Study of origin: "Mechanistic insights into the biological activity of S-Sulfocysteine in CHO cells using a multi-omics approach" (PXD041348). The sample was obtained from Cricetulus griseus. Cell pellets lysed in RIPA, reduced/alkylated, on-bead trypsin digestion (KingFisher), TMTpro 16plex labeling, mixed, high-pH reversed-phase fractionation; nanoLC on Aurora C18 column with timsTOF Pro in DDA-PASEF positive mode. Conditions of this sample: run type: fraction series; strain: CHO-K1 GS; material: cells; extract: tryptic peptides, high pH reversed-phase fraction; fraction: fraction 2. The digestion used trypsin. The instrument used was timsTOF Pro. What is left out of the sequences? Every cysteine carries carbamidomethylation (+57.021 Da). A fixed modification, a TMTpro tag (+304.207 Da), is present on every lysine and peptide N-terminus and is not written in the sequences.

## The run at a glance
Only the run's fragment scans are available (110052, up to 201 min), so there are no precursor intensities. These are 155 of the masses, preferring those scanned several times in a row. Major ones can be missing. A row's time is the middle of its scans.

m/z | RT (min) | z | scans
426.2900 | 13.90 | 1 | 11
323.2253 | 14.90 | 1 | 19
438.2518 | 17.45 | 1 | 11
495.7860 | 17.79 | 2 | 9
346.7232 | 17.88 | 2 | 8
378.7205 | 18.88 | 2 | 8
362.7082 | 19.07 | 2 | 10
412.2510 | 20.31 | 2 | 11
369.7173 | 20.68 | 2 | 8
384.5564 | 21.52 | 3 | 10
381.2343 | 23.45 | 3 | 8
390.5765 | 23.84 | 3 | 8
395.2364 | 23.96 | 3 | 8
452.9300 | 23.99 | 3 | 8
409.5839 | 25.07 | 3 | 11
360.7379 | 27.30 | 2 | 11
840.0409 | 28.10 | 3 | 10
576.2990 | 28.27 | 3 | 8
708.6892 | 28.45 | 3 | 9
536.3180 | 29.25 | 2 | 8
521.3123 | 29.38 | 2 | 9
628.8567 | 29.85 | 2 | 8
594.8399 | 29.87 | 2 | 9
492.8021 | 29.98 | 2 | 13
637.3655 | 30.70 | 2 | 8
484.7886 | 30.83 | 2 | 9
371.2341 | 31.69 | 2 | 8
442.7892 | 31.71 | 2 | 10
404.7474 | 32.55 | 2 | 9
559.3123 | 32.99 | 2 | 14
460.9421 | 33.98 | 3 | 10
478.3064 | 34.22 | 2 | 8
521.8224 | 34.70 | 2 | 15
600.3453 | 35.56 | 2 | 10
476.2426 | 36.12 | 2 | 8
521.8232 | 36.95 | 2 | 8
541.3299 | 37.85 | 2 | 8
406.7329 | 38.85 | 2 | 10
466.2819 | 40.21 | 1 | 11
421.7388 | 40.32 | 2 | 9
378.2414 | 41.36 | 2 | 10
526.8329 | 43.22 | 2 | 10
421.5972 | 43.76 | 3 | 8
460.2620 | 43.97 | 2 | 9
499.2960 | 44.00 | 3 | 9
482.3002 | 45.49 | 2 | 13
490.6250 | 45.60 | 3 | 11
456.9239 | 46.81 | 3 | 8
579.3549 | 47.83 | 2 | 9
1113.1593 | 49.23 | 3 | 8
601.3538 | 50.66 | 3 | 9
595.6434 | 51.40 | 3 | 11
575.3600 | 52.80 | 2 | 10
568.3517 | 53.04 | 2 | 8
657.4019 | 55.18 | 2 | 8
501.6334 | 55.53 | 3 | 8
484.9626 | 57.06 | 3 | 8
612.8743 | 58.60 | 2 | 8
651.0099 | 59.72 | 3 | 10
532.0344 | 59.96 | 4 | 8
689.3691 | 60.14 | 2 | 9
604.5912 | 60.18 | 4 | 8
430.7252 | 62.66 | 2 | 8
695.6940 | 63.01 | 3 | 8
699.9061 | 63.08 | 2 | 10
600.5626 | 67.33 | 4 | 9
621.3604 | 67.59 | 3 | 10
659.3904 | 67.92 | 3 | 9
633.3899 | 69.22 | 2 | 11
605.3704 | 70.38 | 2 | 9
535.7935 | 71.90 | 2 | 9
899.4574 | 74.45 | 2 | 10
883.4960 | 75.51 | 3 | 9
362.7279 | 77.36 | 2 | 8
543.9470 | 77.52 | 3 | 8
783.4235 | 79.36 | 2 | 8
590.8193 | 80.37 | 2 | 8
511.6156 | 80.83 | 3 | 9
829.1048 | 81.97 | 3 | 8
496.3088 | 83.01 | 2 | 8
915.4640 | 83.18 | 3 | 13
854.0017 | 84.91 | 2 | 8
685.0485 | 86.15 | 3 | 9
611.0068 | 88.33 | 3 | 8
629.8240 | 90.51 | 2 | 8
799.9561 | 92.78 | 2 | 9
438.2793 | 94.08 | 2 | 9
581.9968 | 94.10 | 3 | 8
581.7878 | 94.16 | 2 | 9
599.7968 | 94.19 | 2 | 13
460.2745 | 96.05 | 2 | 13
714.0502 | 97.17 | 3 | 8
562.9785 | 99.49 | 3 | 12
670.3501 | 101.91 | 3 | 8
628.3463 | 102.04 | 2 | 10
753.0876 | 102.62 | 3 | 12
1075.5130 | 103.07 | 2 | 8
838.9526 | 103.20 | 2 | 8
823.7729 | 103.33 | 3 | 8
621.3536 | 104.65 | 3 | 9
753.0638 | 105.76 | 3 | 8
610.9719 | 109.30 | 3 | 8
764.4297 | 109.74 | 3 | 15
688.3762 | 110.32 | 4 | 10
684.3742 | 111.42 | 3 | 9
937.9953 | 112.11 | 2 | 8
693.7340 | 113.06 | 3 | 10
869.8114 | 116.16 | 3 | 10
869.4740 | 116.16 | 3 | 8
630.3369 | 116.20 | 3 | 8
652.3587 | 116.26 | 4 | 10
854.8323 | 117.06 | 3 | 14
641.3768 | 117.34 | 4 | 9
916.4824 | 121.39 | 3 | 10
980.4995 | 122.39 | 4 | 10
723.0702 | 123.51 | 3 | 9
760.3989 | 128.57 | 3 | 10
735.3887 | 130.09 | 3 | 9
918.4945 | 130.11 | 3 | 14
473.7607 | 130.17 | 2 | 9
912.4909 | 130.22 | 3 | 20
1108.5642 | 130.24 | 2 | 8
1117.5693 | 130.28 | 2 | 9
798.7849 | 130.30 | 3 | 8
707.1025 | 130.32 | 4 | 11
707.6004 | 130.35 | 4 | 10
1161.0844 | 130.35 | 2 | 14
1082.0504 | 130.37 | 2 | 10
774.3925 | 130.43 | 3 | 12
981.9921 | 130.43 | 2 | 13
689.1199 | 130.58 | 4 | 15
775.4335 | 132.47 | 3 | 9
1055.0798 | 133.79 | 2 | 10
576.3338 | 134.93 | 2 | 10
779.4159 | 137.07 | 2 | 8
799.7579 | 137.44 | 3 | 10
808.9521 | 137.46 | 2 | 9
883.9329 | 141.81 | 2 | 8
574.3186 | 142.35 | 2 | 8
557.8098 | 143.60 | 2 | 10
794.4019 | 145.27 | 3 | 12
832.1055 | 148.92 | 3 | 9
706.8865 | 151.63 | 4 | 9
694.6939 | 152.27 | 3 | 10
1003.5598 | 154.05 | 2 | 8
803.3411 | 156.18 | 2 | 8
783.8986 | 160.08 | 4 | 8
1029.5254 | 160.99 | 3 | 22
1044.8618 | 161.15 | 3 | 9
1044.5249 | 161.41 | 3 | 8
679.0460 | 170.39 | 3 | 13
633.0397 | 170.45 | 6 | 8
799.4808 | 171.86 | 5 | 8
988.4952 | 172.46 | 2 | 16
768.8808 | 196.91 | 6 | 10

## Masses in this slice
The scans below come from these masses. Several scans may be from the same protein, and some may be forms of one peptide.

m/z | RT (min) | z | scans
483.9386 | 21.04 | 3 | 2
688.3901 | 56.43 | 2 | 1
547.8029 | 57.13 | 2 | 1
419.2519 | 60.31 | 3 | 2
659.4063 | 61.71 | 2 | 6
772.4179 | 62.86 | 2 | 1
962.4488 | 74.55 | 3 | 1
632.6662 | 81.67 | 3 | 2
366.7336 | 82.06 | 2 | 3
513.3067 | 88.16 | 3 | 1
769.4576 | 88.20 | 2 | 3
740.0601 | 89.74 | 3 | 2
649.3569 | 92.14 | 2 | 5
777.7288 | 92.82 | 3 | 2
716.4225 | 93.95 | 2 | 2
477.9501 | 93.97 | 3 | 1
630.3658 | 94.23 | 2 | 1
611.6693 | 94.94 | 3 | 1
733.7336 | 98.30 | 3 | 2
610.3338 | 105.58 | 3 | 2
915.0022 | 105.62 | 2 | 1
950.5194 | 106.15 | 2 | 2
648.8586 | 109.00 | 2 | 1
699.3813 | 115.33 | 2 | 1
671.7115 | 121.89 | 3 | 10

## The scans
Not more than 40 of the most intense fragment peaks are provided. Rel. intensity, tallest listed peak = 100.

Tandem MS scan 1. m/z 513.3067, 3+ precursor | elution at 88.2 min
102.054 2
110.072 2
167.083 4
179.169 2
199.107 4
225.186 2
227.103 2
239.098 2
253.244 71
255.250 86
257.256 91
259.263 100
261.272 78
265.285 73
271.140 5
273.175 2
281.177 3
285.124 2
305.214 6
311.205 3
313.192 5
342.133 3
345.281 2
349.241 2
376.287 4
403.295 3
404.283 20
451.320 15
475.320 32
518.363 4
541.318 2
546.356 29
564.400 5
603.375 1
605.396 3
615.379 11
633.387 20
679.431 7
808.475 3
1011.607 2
Best match: VAASPEDLK (0.99)
From: Small ribosomal subunit protein mS27 (Mrps27, G3HIT8)
Matched peaks: 451.320 = y1 | 564.400 = y2 | 679.431 = y3 | 808.475 = y4 | 404.283 = b1 | 475.320 = b2 | 546.356 = b3 | 633.387 = b4 | 615.379 = b4-H2O | 376.287 = a1 | 518.363 = a3 | 605.396 = a4 | 102.054 = imm(E) | 305.214 = intact tag

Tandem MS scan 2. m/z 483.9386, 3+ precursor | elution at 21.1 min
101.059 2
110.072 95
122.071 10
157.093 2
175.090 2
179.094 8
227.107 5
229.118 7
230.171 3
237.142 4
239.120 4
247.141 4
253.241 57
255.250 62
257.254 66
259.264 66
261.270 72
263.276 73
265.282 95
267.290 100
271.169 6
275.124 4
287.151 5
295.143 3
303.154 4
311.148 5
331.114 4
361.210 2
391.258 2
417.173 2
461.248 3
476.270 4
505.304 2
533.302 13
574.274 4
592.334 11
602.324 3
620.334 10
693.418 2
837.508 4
Best match: NNSHNQK (0.80) / other (0.20)
From: LOW QUALITY PROTEIN: paraneoplastic antigen-like protein 5 isoform X2 (LOC100763839, A0A9J7JZG6), if the peptide is right
Matched peaks: 693.418 = y3 | 533.302 = b2 | 620.334 = b3 | 602.324 = b3-H2O | 391.258 = a1 | 505.304 = a2 | 592.334 = a3 | 110.072 = imm(H)

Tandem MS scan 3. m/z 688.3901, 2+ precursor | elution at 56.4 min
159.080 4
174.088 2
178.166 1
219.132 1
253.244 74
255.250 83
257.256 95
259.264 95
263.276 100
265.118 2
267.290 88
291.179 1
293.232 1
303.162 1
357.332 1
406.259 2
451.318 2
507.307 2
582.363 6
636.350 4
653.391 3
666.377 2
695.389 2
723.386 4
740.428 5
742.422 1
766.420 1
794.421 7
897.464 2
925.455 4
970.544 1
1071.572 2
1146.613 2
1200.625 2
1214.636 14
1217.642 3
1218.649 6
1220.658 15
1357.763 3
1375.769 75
Best match: TTESAMK (0.85) / other (0.15)
From: Large ribosomal subunit protein uL23 (I79_022895, G3IGI0)
Matched peaks: 451.318 = y1 | 582.363 = y2 | 653.391 = y3 | 740.428 = y4 | 406.259 = b1 | 507.307 = b2 | 636.350 = b3 | 723.386 = b4 | 794.421 = b5 | 925.455 = b6 | 695.389 = a4 | 766.420 = a5 | 897.464 = a6 | 1375.769 = precursor

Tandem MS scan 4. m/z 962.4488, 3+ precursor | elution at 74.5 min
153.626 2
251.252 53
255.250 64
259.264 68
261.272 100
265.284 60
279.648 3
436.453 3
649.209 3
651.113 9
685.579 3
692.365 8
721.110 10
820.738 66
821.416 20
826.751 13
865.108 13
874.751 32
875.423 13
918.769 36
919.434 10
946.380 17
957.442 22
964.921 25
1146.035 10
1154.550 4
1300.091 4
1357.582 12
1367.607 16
Best match: no peptide assigned

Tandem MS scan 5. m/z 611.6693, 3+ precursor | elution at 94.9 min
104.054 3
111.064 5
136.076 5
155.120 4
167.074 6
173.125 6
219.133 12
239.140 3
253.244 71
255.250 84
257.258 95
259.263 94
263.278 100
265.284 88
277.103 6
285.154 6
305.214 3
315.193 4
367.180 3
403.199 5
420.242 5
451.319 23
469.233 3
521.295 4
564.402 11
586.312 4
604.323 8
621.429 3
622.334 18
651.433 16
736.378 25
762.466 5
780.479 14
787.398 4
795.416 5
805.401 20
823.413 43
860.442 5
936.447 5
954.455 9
Best match: DTTNSMVESIK (0.99)
From: Oxysterol-binding protein (Osbpl9, A0A9J7JDX7)
Matched peaks: 451.319 = y1 | 564.402 = y2 | 651.433 = y3 | 780.479 = y4 | 420.242 = b1 | 521.295 = b2 | 622.334 = b3 | 736.378 = b4 | 823.413 = b5 | 954.455 = b6 | 762.466 = y4-H2O | 604.323 = b3-H2O | 805.401 = b5-H2O | 936.447 = b6-H2O | 795.416 = a5 | 104.054 = imm(M) | 305.214 = intact tag

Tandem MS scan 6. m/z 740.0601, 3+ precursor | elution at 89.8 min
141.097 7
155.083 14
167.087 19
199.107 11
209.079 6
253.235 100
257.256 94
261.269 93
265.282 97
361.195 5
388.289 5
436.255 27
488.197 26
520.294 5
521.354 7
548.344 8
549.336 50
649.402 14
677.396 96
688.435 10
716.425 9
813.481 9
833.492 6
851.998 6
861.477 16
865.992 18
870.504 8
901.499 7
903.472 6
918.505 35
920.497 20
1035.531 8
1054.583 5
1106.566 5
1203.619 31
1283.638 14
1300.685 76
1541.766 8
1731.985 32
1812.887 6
Best match: MLQPSGPPADKPEEN (0.99)
From: Splicing factor 3B subunit 5 (Sf3b5, G3H6X4)
Matched peaks: 488.197 = y4 | 920.497 = y5 | 1035.531 = y6 | 1106.566 = y7 | 1203.619 = y8 | 1300.685 = y9 | 1541.766 = y12 | 436.255 = b1 | 549.336 = b2 | 677.396 = b3 | 861.477 = b5 | 918.505 = b6 | 865.992 = b11^2 | 903.472 = y5-NH3 | 1283.638 = y9-NH3 | 521.354 = a2 | 649.402 = a3 | 833.492 = a5 | 155.083 = internal-GP | 716.425 = internal-PADK | 813.481 = internal-PPADK

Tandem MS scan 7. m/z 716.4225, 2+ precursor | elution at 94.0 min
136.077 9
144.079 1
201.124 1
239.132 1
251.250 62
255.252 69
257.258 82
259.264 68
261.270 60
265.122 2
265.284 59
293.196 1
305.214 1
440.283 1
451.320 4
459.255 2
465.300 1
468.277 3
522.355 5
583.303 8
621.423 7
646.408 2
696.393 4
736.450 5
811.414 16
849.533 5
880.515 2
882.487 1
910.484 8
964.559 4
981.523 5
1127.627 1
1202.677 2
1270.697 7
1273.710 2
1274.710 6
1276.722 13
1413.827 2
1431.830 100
Best match: YDIDVAK (0.90)
From: Large ribosomal subunit protein uL23 (I79_022895, G3IGI0)
Matched peaks: 451.320 = y1 | 522.355 = y2 | 621.423 = y3 | 736.450 = y4 | 849.533 = y5 | 964.559 = y6 | 468.277 = b1 | 583.303 = b2 | 696.393 = b3 | 811.414 = b4 | 910.484 = b5 | 981.523 = b6 | 440.283 = a1 | 882.487 = a5 | 1431.830 = precursor | 136.077 = imm(Y) | 305.214 = intact tag

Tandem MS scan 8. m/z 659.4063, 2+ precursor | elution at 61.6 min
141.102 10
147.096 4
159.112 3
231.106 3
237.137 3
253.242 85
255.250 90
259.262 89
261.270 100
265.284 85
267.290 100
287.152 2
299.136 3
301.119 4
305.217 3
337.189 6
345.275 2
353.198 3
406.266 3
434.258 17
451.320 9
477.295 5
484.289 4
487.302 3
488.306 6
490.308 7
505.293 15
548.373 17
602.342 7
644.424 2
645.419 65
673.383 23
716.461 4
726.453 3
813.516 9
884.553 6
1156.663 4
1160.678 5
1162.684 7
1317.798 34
Best match: EAPAPPK (0.99)
From: Large ribosomal subunit protein uL23 (I79_022895, G3IGI0)
Matched peaks: 451.320 = y1 | 548.373 = y2 | 645.419 = y3 | 716.461 = y4 | 813.516 = y5 | 884.553 = y6 | 434.258 = b1 | 505.293 = b2 | 602.342 = b3 | 673.383 = b4 | 406.266 = a1 | 477.295 = a2 | 1317.798 = precursor | 337.189 = internal-APAP | 305.217 = intact tag

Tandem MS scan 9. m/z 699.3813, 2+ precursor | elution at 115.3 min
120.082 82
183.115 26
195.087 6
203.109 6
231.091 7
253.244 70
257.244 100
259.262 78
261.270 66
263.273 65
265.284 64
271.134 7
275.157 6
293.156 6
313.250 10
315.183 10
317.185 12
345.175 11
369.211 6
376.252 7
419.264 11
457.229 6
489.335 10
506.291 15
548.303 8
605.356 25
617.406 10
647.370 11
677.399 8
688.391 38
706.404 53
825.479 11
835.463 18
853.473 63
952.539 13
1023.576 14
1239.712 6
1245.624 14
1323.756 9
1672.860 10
Best match: NSVTFVAEQV (0.99)
From: Oxysterol-binding protein (Osbpl9, A0A9J7JDX7)
Matched peaks: 506.291 = b2 | 605.356 = b3 | 706.404 = b4 | 853.473 = b5 | 952.539 = b6 | 1023.576 = b7 | 688.391 = b4-H2O | 835.463 = b5-H2O | 825.479 = a5 | 120.082 = imm(F)

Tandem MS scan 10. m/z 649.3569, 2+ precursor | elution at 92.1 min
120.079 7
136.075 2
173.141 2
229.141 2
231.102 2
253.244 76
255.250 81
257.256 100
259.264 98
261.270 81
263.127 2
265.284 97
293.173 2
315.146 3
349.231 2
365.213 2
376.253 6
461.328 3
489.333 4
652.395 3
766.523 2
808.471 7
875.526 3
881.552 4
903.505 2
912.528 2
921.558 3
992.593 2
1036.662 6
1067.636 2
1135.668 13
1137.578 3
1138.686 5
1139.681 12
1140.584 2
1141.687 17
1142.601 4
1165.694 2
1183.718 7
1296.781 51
Best match: SLFEQVDR (0.60) / other (0.40)
From: Dehydrogenase/reductase 1 (Dhrs1, G3HDD0), if the peptide is right
Matched peaks: 652.395 = b3 | 315.146 = y5-NH3^2 | 120.079 = imm(F)

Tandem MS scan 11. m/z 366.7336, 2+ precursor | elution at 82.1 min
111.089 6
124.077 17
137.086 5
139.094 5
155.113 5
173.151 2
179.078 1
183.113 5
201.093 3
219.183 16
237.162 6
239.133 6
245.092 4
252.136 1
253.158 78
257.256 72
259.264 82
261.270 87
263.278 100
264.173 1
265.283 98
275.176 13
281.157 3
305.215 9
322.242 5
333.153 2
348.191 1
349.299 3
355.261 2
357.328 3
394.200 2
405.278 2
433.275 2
Best match: none found

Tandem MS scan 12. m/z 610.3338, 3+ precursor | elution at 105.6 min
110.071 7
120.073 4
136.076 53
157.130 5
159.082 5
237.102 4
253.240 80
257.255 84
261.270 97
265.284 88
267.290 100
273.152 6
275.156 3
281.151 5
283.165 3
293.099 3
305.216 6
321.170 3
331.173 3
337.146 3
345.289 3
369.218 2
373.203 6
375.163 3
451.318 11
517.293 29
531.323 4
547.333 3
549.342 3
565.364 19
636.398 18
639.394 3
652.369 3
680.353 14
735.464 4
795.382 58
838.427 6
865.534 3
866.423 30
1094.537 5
Best match: PDYDALDVANK (0.99)
From: Large ribosomal subunit protein uL23 (I79_022895, G3IGI0)
Matched peaks: 451.318 = y1 | 565.364 = y2 | 636.398 = y3 | 735.464 = y4 | 517.293 = b2 | 680.353 = b3 | 795.382 = b4 | 866.423 = b5 | 1094.537 = b7 | 652.369 = a3 | 838.427 = a5 | 136.076 = imm(Y) | 305.216 = intact tag

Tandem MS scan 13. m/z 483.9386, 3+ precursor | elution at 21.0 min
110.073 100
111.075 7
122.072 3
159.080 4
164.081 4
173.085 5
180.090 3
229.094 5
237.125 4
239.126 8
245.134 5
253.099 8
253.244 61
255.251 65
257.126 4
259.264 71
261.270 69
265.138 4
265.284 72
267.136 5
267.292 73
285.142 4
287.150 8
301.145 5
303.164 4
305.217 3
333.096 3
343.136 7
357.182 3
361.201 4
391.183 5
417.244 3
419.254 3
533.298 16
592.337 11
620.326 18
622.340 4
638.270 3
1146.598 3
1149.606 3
Best match: NNSHNQK (0.65) / other (0.35)
From: LOW QUALITY PROTEIN: paraneoplastic antigen-like protein 5 isoform X2 (LOC100763839, A0A9J7JZG6), if the peptide is right
Matched peaks: 419.254 = b1 | 533.298 = b2 | 620.326 = b3 | 592.337 = a3 | 110.073 = imm(H) | 305.217 = intact tag | 111.075 = imm(H) 13C

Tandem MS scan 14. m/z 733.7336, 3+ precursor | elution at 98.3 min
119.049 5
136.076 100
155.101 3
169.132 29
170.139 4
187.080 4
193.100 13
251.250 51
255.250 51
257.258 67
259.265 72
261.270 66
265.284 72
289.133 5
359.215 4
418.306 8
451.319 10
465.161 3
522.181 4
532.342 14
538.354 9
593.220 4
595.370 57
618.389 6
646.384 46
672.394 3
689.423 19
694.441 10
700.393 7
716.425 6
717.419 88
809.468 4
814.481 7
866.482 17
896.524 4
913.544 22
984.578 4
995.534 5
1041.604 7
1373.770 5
Best match: LNNAPVAGYEGDVGSK (0.99)
From: CMP-N-acetylneuraminate-beta-galactosamide-alpha-2,3-sialyltransferase 4 (I79_009348, G3HFJ0)
Matched peaks: 451.319 = y1 | 538.354 = y2 | 595.370 = y3 | 694.441 = y4 | 809.468 = y5 | 866.482 = y6 | 995.534 = y7 | 532.342 = b2 | 646.384 = b3 | 717.419 = b4 | 814.481 = b5 | 913.544 = b6 | 984.578 = b7 | 1041.604 = b8 | 700.393 = b4-NH3 | 896.524 = b6-NH3 | 618.389 = a3 | 689.423 = a4 | 465.161 = internal-YEGD | 136.076 = imm(Y)

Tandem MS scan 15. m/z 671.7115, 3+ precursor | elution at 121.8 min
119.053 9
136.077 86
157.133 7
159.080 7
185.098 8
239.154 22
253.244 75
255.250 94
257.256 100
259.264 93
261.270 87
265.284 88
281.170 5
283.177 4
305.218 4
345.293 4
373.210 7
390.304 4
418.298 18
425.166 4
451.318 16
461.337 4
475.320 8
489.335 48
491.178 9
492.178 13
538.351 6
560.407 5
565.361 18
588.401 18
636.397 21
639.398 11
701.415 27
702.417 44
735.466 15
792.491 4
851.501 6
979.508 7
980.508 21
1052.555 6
Against scan 12, this peptide measures about 184.13 Da heavier. The peaks in common include that scan's y1, y2, y3 and y4. Shifted by that mass: scan 12's b2 to 701.415 (b4 here), b4 to 979.508 (b6 here).
Best match: LAPDYDALDVANK (0.99)
From: Large ribosomal subunit protein uL23 (I79_022895, G3IGI0)
Matched peaks: 451.318 = y1 | 565.361 = y2 | 636.397 = y3 | 735.466 = y4 | 418.298 = b1 | 489.335 = b2 | 701.415 = b4 | 979.508 = b6 | 390.304 = a1 | 461.337 = a2 | 491.178 = internal-PDYD | 136.077 = imm(Y)

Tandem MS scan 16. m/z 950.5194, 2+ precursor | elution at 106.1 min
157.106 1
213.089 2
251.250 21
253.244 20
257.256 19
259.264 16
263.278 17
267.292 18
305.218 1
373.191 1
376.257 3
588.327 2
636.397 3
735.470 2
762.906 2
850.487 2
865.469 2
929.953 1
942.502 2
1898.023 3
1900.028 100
Against scan 12, this peptide measures about 71.04 Da heavier. Shared peaks include scan 12's y3 and y4. Moved by the same mass: scan 12's b2 to 588.327 (b3 here).
Best match: APDYDALDVANK (0.90)
From: Large ribosomal subunit protein uL23 (I79_022895, G3IGI0)
Matched peaks: 636.397 = y3 | 735.470 = y4 | 850.487 = y5 | 762.906 = y11^2 | 376.257 = b1 | 588.327 = b3 | 1900.028 = precursor

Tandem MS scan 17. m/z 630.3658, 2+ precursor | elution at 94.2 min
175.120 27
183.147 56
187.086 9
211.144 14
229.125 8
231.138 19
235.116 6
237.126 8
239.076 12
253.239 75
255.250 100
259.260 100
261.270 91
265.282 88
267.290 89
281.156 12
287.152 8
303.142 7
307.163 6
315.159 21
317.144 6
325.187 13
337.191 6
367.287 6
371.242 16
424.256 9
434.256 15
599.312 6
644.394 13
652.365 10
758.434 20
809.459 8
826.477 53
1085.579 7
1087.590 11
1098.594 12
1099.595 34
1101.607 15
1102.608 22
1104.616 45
Best match: EPLNVLDR (0.90)
From: Small ribosomal subunit protein mS27 (Mrps27, G3HIT8)
Matched peaks: 175.120 = y1 | 826.477 = y7 | 434.256 = b1 | 644.394 = b3 | 758.434 = b4 | 599.312 = y5-NH3 | 809.459 = y7-NH3

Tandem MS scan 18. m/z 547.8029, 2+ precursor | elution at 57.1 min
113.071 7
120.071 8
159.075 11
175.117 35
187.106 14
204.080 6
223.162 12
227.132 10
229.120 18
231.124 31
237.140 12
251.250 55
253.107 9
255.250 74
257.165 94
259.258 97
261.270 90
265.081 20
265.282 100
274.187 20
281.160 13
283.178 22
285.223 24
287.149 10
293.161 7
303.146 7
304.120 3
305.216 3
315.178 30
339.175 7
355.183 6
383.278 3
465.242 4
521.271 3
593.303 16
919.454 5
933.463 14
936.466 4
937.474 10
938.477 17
Best match: CAGIDVR (0.95)
From: Methionine aminopeptidase 2 (Metap2, G3HBJ9)
Matched peaks: 175.117 = y1 | 274.187 = y2 | 465.242 = b1 | 593.303 = b3 | 257.165 = y2-NH3 | 305.216 = intact tag

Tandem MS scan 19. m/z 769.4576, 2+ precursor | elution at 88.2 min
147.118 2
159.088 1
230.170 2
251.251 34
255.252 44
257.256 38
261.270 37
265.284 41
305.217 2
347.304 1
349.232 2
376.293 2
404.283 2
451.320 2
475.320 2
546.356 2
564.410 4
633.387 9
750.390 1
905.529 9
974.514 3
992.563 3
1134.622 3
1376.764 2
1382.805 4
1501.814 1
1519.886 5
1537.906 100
Same neutral mass as scan 1, in a different charge state and at about the same time. The peaks in common include scan 1's b1, b2, b3, b4, y1 and y2.
Best match: VAASPEDLK (0.90)
From: Small ribosomal subunit protein mS27 (Mrps27, G3HIT8)
Matched peaks: 451.320 = y1 | 564.410 = y2 | 905.529 = y5 | 992.563 = y6 | 1134.622 = y8 | 404.283 = b1 | 475.320 = b2 | 546.356 = b3 | 633.387 = b4 | 974.514 = b7 | 376.293 = a1 | 1537.906 = precursor | 305.217 = intact tag

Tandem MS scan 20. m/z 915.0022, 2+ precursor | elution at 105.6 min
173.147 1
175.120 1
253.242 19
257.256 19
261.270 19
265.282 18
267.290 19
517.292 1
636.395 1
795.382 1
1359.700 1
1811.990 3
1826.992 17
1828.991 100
The same neutral mass as scan 12, at another charge and at about the same time. Recurring here: that scan's b2, b4 and y3.
Best match: PDYDALDVANK (0.80) / other (0.20)
From: Large ribosomal subunit protein uL23 (I79_022895, G3IGI0), if the peptide is right
Matched peaks: 636.395 = y3 | 517.292 = b2 | 795.382 = b4 | 1828.991 = precursor

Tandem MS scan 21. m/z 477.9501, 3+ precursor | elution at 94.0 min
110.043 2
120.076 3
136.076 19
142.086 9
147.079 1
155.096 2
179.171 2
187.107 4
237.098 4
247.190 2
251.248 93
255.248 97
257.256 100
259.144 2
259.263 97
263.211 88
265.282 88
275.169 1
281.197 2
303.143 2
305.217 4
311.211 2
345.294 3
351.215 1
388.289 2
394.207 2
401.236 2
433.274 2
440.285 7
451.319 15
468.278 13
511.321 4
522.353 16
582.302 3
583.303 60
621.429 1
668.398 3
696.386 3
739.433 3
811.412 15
Same neutral mass as scan 7, in a different charge state and at about the same time. Shared peaks include that scan's b1, b2, b3, b4, y1, y2 and y3.
Best match: YDIDVAK (0.99)
From: Large ribosomal subunit protein uL23 (I79_022895, G3IGI0)
Matched peaks: 451.319 = y1 | 522.353 = y2 | 621.429 = y3 | 311.211 = y3^2 | 468.278 = b1 | 583.303 = b2 | 696.386 = b3 | 811.412 = b4 | 440.285 = a1 | 668.398 = a3 | 136.076 = imm(Y)

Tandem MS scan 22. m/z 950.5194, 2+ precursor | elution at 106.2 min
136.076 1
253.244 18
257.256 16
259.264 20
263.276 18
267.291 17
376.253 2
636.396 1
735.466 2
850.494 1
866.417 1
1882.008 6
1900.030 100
The same precursor as scan 16 and at about the same time. The peaks in common include scan 16's b1, y3, y4 and y5.
Best match: APDYDALDVANK (0.90)
From: Large ribosomal subunit protein uL23 (I79_022895, G3IGI0)
Matched peaks: 636.396 = y3 | 735.466 = y4 | 850.494 = y5 | 376.253 = b1 | 866.417 = b5 | 1900.030 = precursor | 136.076 = imm(Y)

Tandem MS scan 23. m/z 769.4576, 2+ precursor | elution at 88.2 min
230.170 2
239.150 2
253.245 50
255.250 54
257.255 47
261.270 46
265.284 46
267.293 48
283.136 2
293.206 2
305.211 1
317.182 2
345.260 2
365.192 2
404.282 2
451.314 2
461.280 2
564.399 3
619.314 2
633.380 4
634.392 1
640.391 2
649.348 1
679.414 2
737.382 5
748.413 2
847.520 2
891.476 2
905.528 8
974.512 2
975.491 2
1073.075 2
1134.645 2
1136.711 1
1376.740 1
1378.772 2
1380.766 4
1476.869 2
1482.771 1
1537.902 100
Same precursor as scan 19 and at about the same time. Recurring here: scan 19's b1, b4, b7, y1, y2, y5 and y8.
Best match: VAASPEDLK (0.90)
From: Small ribosomal subunit protein mS27 (Mrps27, G3HIT8)
Matched peaks: 451.314 = y1 | 564.399 = y2 | 905.528 = y5 | 1134.645 = y8 | 404.282 = b1 | 633.380 = b4 | 974.512 = b7 | 1537.902 = precursor | 305.211 = intact tag

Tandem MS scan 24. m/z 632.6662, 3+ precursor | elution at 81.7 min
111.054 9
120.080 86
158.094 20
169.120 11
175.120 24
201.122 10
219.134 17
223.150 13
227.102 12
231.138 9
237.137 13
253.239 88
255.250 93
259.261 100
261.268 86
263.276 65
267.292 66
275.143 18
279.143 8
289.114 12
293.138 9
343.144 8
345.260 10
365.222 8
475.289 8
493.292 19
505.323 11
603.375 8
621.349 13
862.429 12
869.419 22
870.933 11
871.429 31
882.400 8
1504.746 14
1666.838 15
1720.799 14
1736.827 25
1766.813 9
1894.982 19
Best match: SLFEQVDREQQGR (0.90)
From: Dehydrogenase/reductase 1 (Dhrs1, G3HDD0)
Matched peaks: 175.120 = y1 | 1504.746 = y12 | 505.323 = b2 | 158.094 = y1-NH3 | 120.080 = imm(F)

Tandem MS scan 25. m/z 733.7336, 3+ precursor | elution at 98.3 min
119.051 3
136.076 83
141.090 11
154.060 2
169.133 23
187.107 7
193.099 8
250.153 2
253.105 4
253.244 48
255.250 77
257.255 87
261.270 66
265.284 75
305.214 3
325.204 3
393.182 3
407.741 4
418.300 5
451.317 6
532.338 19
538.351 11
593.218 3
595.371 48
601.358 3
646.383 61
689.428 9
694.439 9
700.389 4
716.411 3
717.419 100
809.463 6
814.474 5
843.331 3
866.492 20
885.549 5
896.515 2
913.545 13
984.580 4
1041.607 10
The same precursor as scan 14 and at about the same time. Shared peaks include that scan's b7, b8, y1, y2, y3, y4, y5 and y6.
Best match: LNNAPVAGYEGDVGSK (0.99)
From: CMP-N-acetylneuraminate-beta-galactosamide-alpha-2,3-sialyltransferase 4 (I79_009348, G3HFJ0)
Matched peaks: 451.317 = y1 | 538.351 = y2 | 595.371 = y3 | 694.439 = y4 | 809.463 = y5 | 866.492 = y6 | 418.300 = b1 | 532.338 = b2 | 646.383 = b3 | 717.419 = b4 | 814.474 = b5 | 913.545 = b6 | 984.580 = b7 | 1041.607 = b8 | 700.389 = b4-NH3 | 896.515 = b6-NH3 | 689.428 = a4 | 885.549 = a6 | 136.076 = imm(Y) | 305.214 = intact tag

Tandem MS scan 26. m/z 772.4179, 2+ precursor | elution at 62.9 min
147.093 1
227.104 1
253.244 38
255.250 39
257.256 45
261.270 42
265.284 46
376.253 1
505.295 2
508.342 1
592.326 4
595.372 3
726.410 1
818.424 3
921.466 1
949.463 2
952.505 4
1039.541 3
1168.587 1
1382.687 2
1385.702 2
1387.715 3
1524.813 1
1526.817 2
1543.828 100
Best match: AESPEMSGK (0.90)
From: Dehydrogenase/reductase 1 (Dhrs1, G3HDD0)
Matched peaks: 508.342 = y2 | 595.372 = y3 | 726.410 = y4 | 952.505 = y6 | 1039.541 = y7 | 1168.587 = y8 | 376.253 = b1 | 505.295 = b2 | 592.326 = b3 | 818.424 = b5 | 949.463 = b6 | 921.466 = a6 | 1543.828 = precursor

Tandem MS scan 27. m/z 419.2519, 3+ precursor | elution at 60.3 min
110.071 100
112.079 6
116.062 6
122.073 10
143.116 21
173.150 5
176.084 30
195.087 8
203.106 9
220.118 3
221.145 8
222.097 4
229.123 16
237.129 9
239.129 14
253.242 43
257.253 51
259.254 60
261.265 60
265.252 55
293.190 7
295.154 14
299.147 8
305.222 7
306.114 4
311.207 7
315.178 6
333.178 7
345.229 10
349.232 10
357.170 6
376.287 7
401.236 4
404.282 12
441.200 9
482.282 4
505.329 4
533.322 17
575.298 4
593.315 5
Best match: VELQHGLR (0.95)
From: Small ribosomal subunit protein mS27 (Mrps27, G3HIT8)
Matched peaks: 345.229 = y3 | 482.282 = y4 | 404.282 = b1 | 533.322 = b2 | 593.315 = y5-NH3 | 376.287 = a1 | 505.329 = a2 | 110.071 = imm(H)

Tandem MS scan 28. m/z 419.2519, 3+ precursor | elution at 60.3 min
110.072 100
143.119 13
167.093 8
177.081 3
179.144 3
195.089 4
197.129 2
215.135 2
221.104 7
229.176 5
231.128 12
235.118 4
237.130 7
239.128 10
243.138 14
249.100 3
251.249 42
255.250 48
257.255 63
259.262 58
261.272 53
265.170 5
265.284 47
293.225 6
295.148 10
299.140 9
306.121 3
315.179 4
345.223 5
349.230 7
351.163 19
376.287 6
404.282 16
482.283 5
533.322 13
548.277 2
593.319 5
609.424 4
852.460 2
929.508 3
The same precursor as scan 27 and at about the same time. The peaks in common include scan 27's b1, b2, y3 and y4.
Best match: VELQHGLR (0.95)
From: Small ribosomal subunit protein mS27 (Mrps27, G3HIT8)
Matched peaks: 345.223 = y3 | 482.283 = y4 | 852.460 = y7 | 404.282 = b1 | 533.322 = b2 | 593.319 = y5-NH3 | 376.287 = a1 | 110.072 = imm(H)

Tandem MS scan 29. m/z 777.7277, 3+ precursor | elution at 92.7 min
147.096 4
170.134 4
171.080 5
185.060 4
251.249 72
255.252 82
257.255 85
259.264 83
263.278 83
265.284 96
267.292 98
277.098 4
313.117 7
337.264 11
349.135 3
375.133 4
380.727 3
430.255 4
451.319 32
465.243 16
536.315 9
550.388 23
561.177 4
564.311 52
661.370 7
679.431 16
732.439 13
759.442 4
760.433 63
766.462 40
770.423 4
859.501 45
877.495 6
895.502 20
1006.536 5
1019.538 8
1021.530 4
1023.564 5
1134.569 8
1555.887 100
Best match: CVPVVCDSSQESEVK (0.99)
From: Dehydrogenase/reductase 1 (Dhrs1, G3HDD0)
Matched peaks: 451.319 = y1 | 550.388 = y2 | 679.431 = y3 | 766.462 = y4 | 895.502 = y5 | 1023.564 = y6 | 465.243 = b1 | 564.311 = b2 | 661.370 = b3 | 760.433 = b4 | 859.501 = b5 | 1019.538 = b6 | 1134.569 = b7 | 877.495 = y5-H2O | 1006.536 = y6-NH3 | 536.315 = a2 | 732.439 = a4 | 375.133 = internal-VCD

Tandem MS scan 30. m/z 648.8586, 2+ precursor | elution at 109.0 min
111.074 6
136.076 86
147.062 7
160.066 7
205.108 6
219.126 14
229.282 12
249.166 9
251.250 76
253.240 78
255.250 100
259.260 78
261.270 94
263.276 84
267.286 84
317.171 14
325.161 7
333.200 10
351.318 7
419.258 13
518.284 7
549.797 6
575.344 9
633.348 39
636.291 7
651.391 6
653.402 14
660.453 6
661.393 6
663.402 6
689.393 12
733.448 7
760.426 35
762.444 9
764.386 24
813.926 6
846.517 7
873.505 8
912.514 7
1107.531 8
Best match: no reliable match

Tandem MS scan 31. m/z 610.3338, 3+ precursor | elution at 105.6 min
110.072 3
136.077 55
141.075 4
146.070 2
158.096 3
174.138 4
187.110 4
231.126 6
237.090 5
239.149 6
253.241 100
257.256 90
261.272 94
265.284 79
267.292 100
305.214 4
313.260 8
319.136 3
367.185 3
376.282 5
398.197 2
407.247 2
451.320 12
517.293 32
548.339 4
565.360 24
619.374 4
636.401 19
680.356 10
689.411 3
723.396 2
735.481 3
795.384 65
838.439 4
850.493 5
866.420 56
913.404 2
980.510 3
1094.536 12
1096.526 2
The same precursor as scan 12 and at about the same time. Recurring here: scan 12's b2, b3, b4, b5, b7, y1, y2 and y3.
Best match: PDYDALDVANK (0.99)
From: Large ribosomal subunit protein uL23 (I79_022895, G3IGI0)
Matched peaks: 451.320 = y1 | 565.360 = y2 | 636.401 = y3 | 850.493 = y5 | 517.293 = b2 | 680.356 = b3 | 795.384 = b4 | 866.420 = b5 | 1094.536 = b7 | 548.339 = y2-NH3 | 619.374 = y3-NH3 | 136.077 = imm(Y) | 305.214 = intact tag

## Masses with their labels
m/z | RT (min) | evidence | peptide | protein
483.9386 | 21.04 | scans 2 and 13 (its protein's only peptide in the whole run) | NNSHNQK (uncertain) | LOW QUALITY PROTEIN: paraneoplastic antigen-like protein 5 isoform X2 (A0A9J7JZG6), if the peptide is right (rests on one peptide)
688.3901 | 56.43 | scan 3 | TTESAMK | Large ribosomal subunit protein uL23 (G3IGI0)
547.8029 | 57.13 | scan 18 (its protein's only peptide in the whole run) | CAGIDVR | Metap2 (rests on one peptide)
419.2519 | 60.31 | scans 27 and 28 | VELQHGLR | Mrps27
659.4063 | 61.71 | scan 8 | EAPAPPK | Large ribosomal subunit protein uL23 (G3IGI0)
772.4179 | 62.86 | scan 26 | AESPEMSGK | Dhrs1
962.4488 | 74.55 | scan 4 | unassigned | -
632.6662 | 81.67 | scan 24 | SLFEQVDREQQGR | Dhrs1
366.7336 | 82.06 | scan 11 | unassigned | -
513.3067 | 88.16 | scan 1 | VAASPEDLK | Mrps27
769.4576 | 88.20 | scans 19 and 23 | VAASPEDLK | Mrps27
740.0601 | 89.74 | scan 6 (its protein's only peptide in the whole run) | MLQPSGPPADKPEEN | Sf3b5 (rests on one peptide)
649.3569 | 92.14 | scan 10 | SLFEQVDR (uncertain) | Dhrs1, if the peptide is right
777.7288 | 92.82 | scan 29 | CVPVVCDSSQESEVK | Dhrs1
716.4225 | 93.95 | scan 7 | YDIDVAK | Large ribosomal subunit protein uL23 (G3IGI0)
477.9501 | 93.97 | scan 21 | YDIDVAK | Large ribosomal subunit protein uL23 (G3IGI0)
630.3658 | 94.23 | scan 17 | EPLNVLDR | Mrps27
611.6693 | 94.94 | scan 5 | DTTNSMVESIK | Osbpl9
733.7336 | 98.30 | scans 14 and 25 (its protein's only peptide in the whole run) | LNNAPVAGYEGDVGSK | CMP-N-acetylneuraminate-beta-galactosamide-alpha-2,3-sialyltransferase 4 (G3HFJ0) (rests on one peptide)
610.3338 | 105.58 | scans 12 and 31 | PDYDALDVANK | Large ribosomal subunit protein uL23 (G3IGI0)
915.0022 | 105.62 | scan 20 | PDYDALDVANK (uncertain) | Large ribosomal subunit protein uL23 (G3IGI0), if the peptide is right
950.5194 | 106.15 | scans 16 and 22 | APDYDALDVANK | Large ribosomal subunit protein uL23 (G3IGI0)
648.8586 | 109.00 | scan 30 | unassigned | -
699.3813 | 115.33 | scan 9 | NSVTFVAEQV | Osbpl9
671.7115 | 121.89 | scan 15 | LAPDYDALDVANK | Large ribosomal subunit protein uL23 (G3IGI0)

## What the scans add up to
- Scans 1, 17, 19, 23, 27 and 28: 3 peptides of Small ribosomal subunit protein mS27 (Mrps27, G3HIT8). These scans cover residues 234-241, 266-274 and 278-285 of its 415 residues.
- Scans 3, 7, 8, 12, 15, 16, 21, 22 and 31: 6 peptides of Large ribosomal subunit protein uL23 (I79_022895, G3IGI0). These scans cover residues 8-14, 82-88, 117-123 and 140-152 of its 204 residues. Scan 20 may belong here too.
- Scans 5 and 9: 2 peptides of Oxysterol-binding protein (Osbpl9, A0A9J7JDX7). These scans cover residues 184-194 and 513-522 of its 759 residues.
- Scans 24, 26 and 29: 3 peptides of Dehydrogenase/reductase 1 (Dhrs1, G3HDD0). These scans cover residues 58-85 and 226-234 of its 313 residues. Scan 10 may belong here too.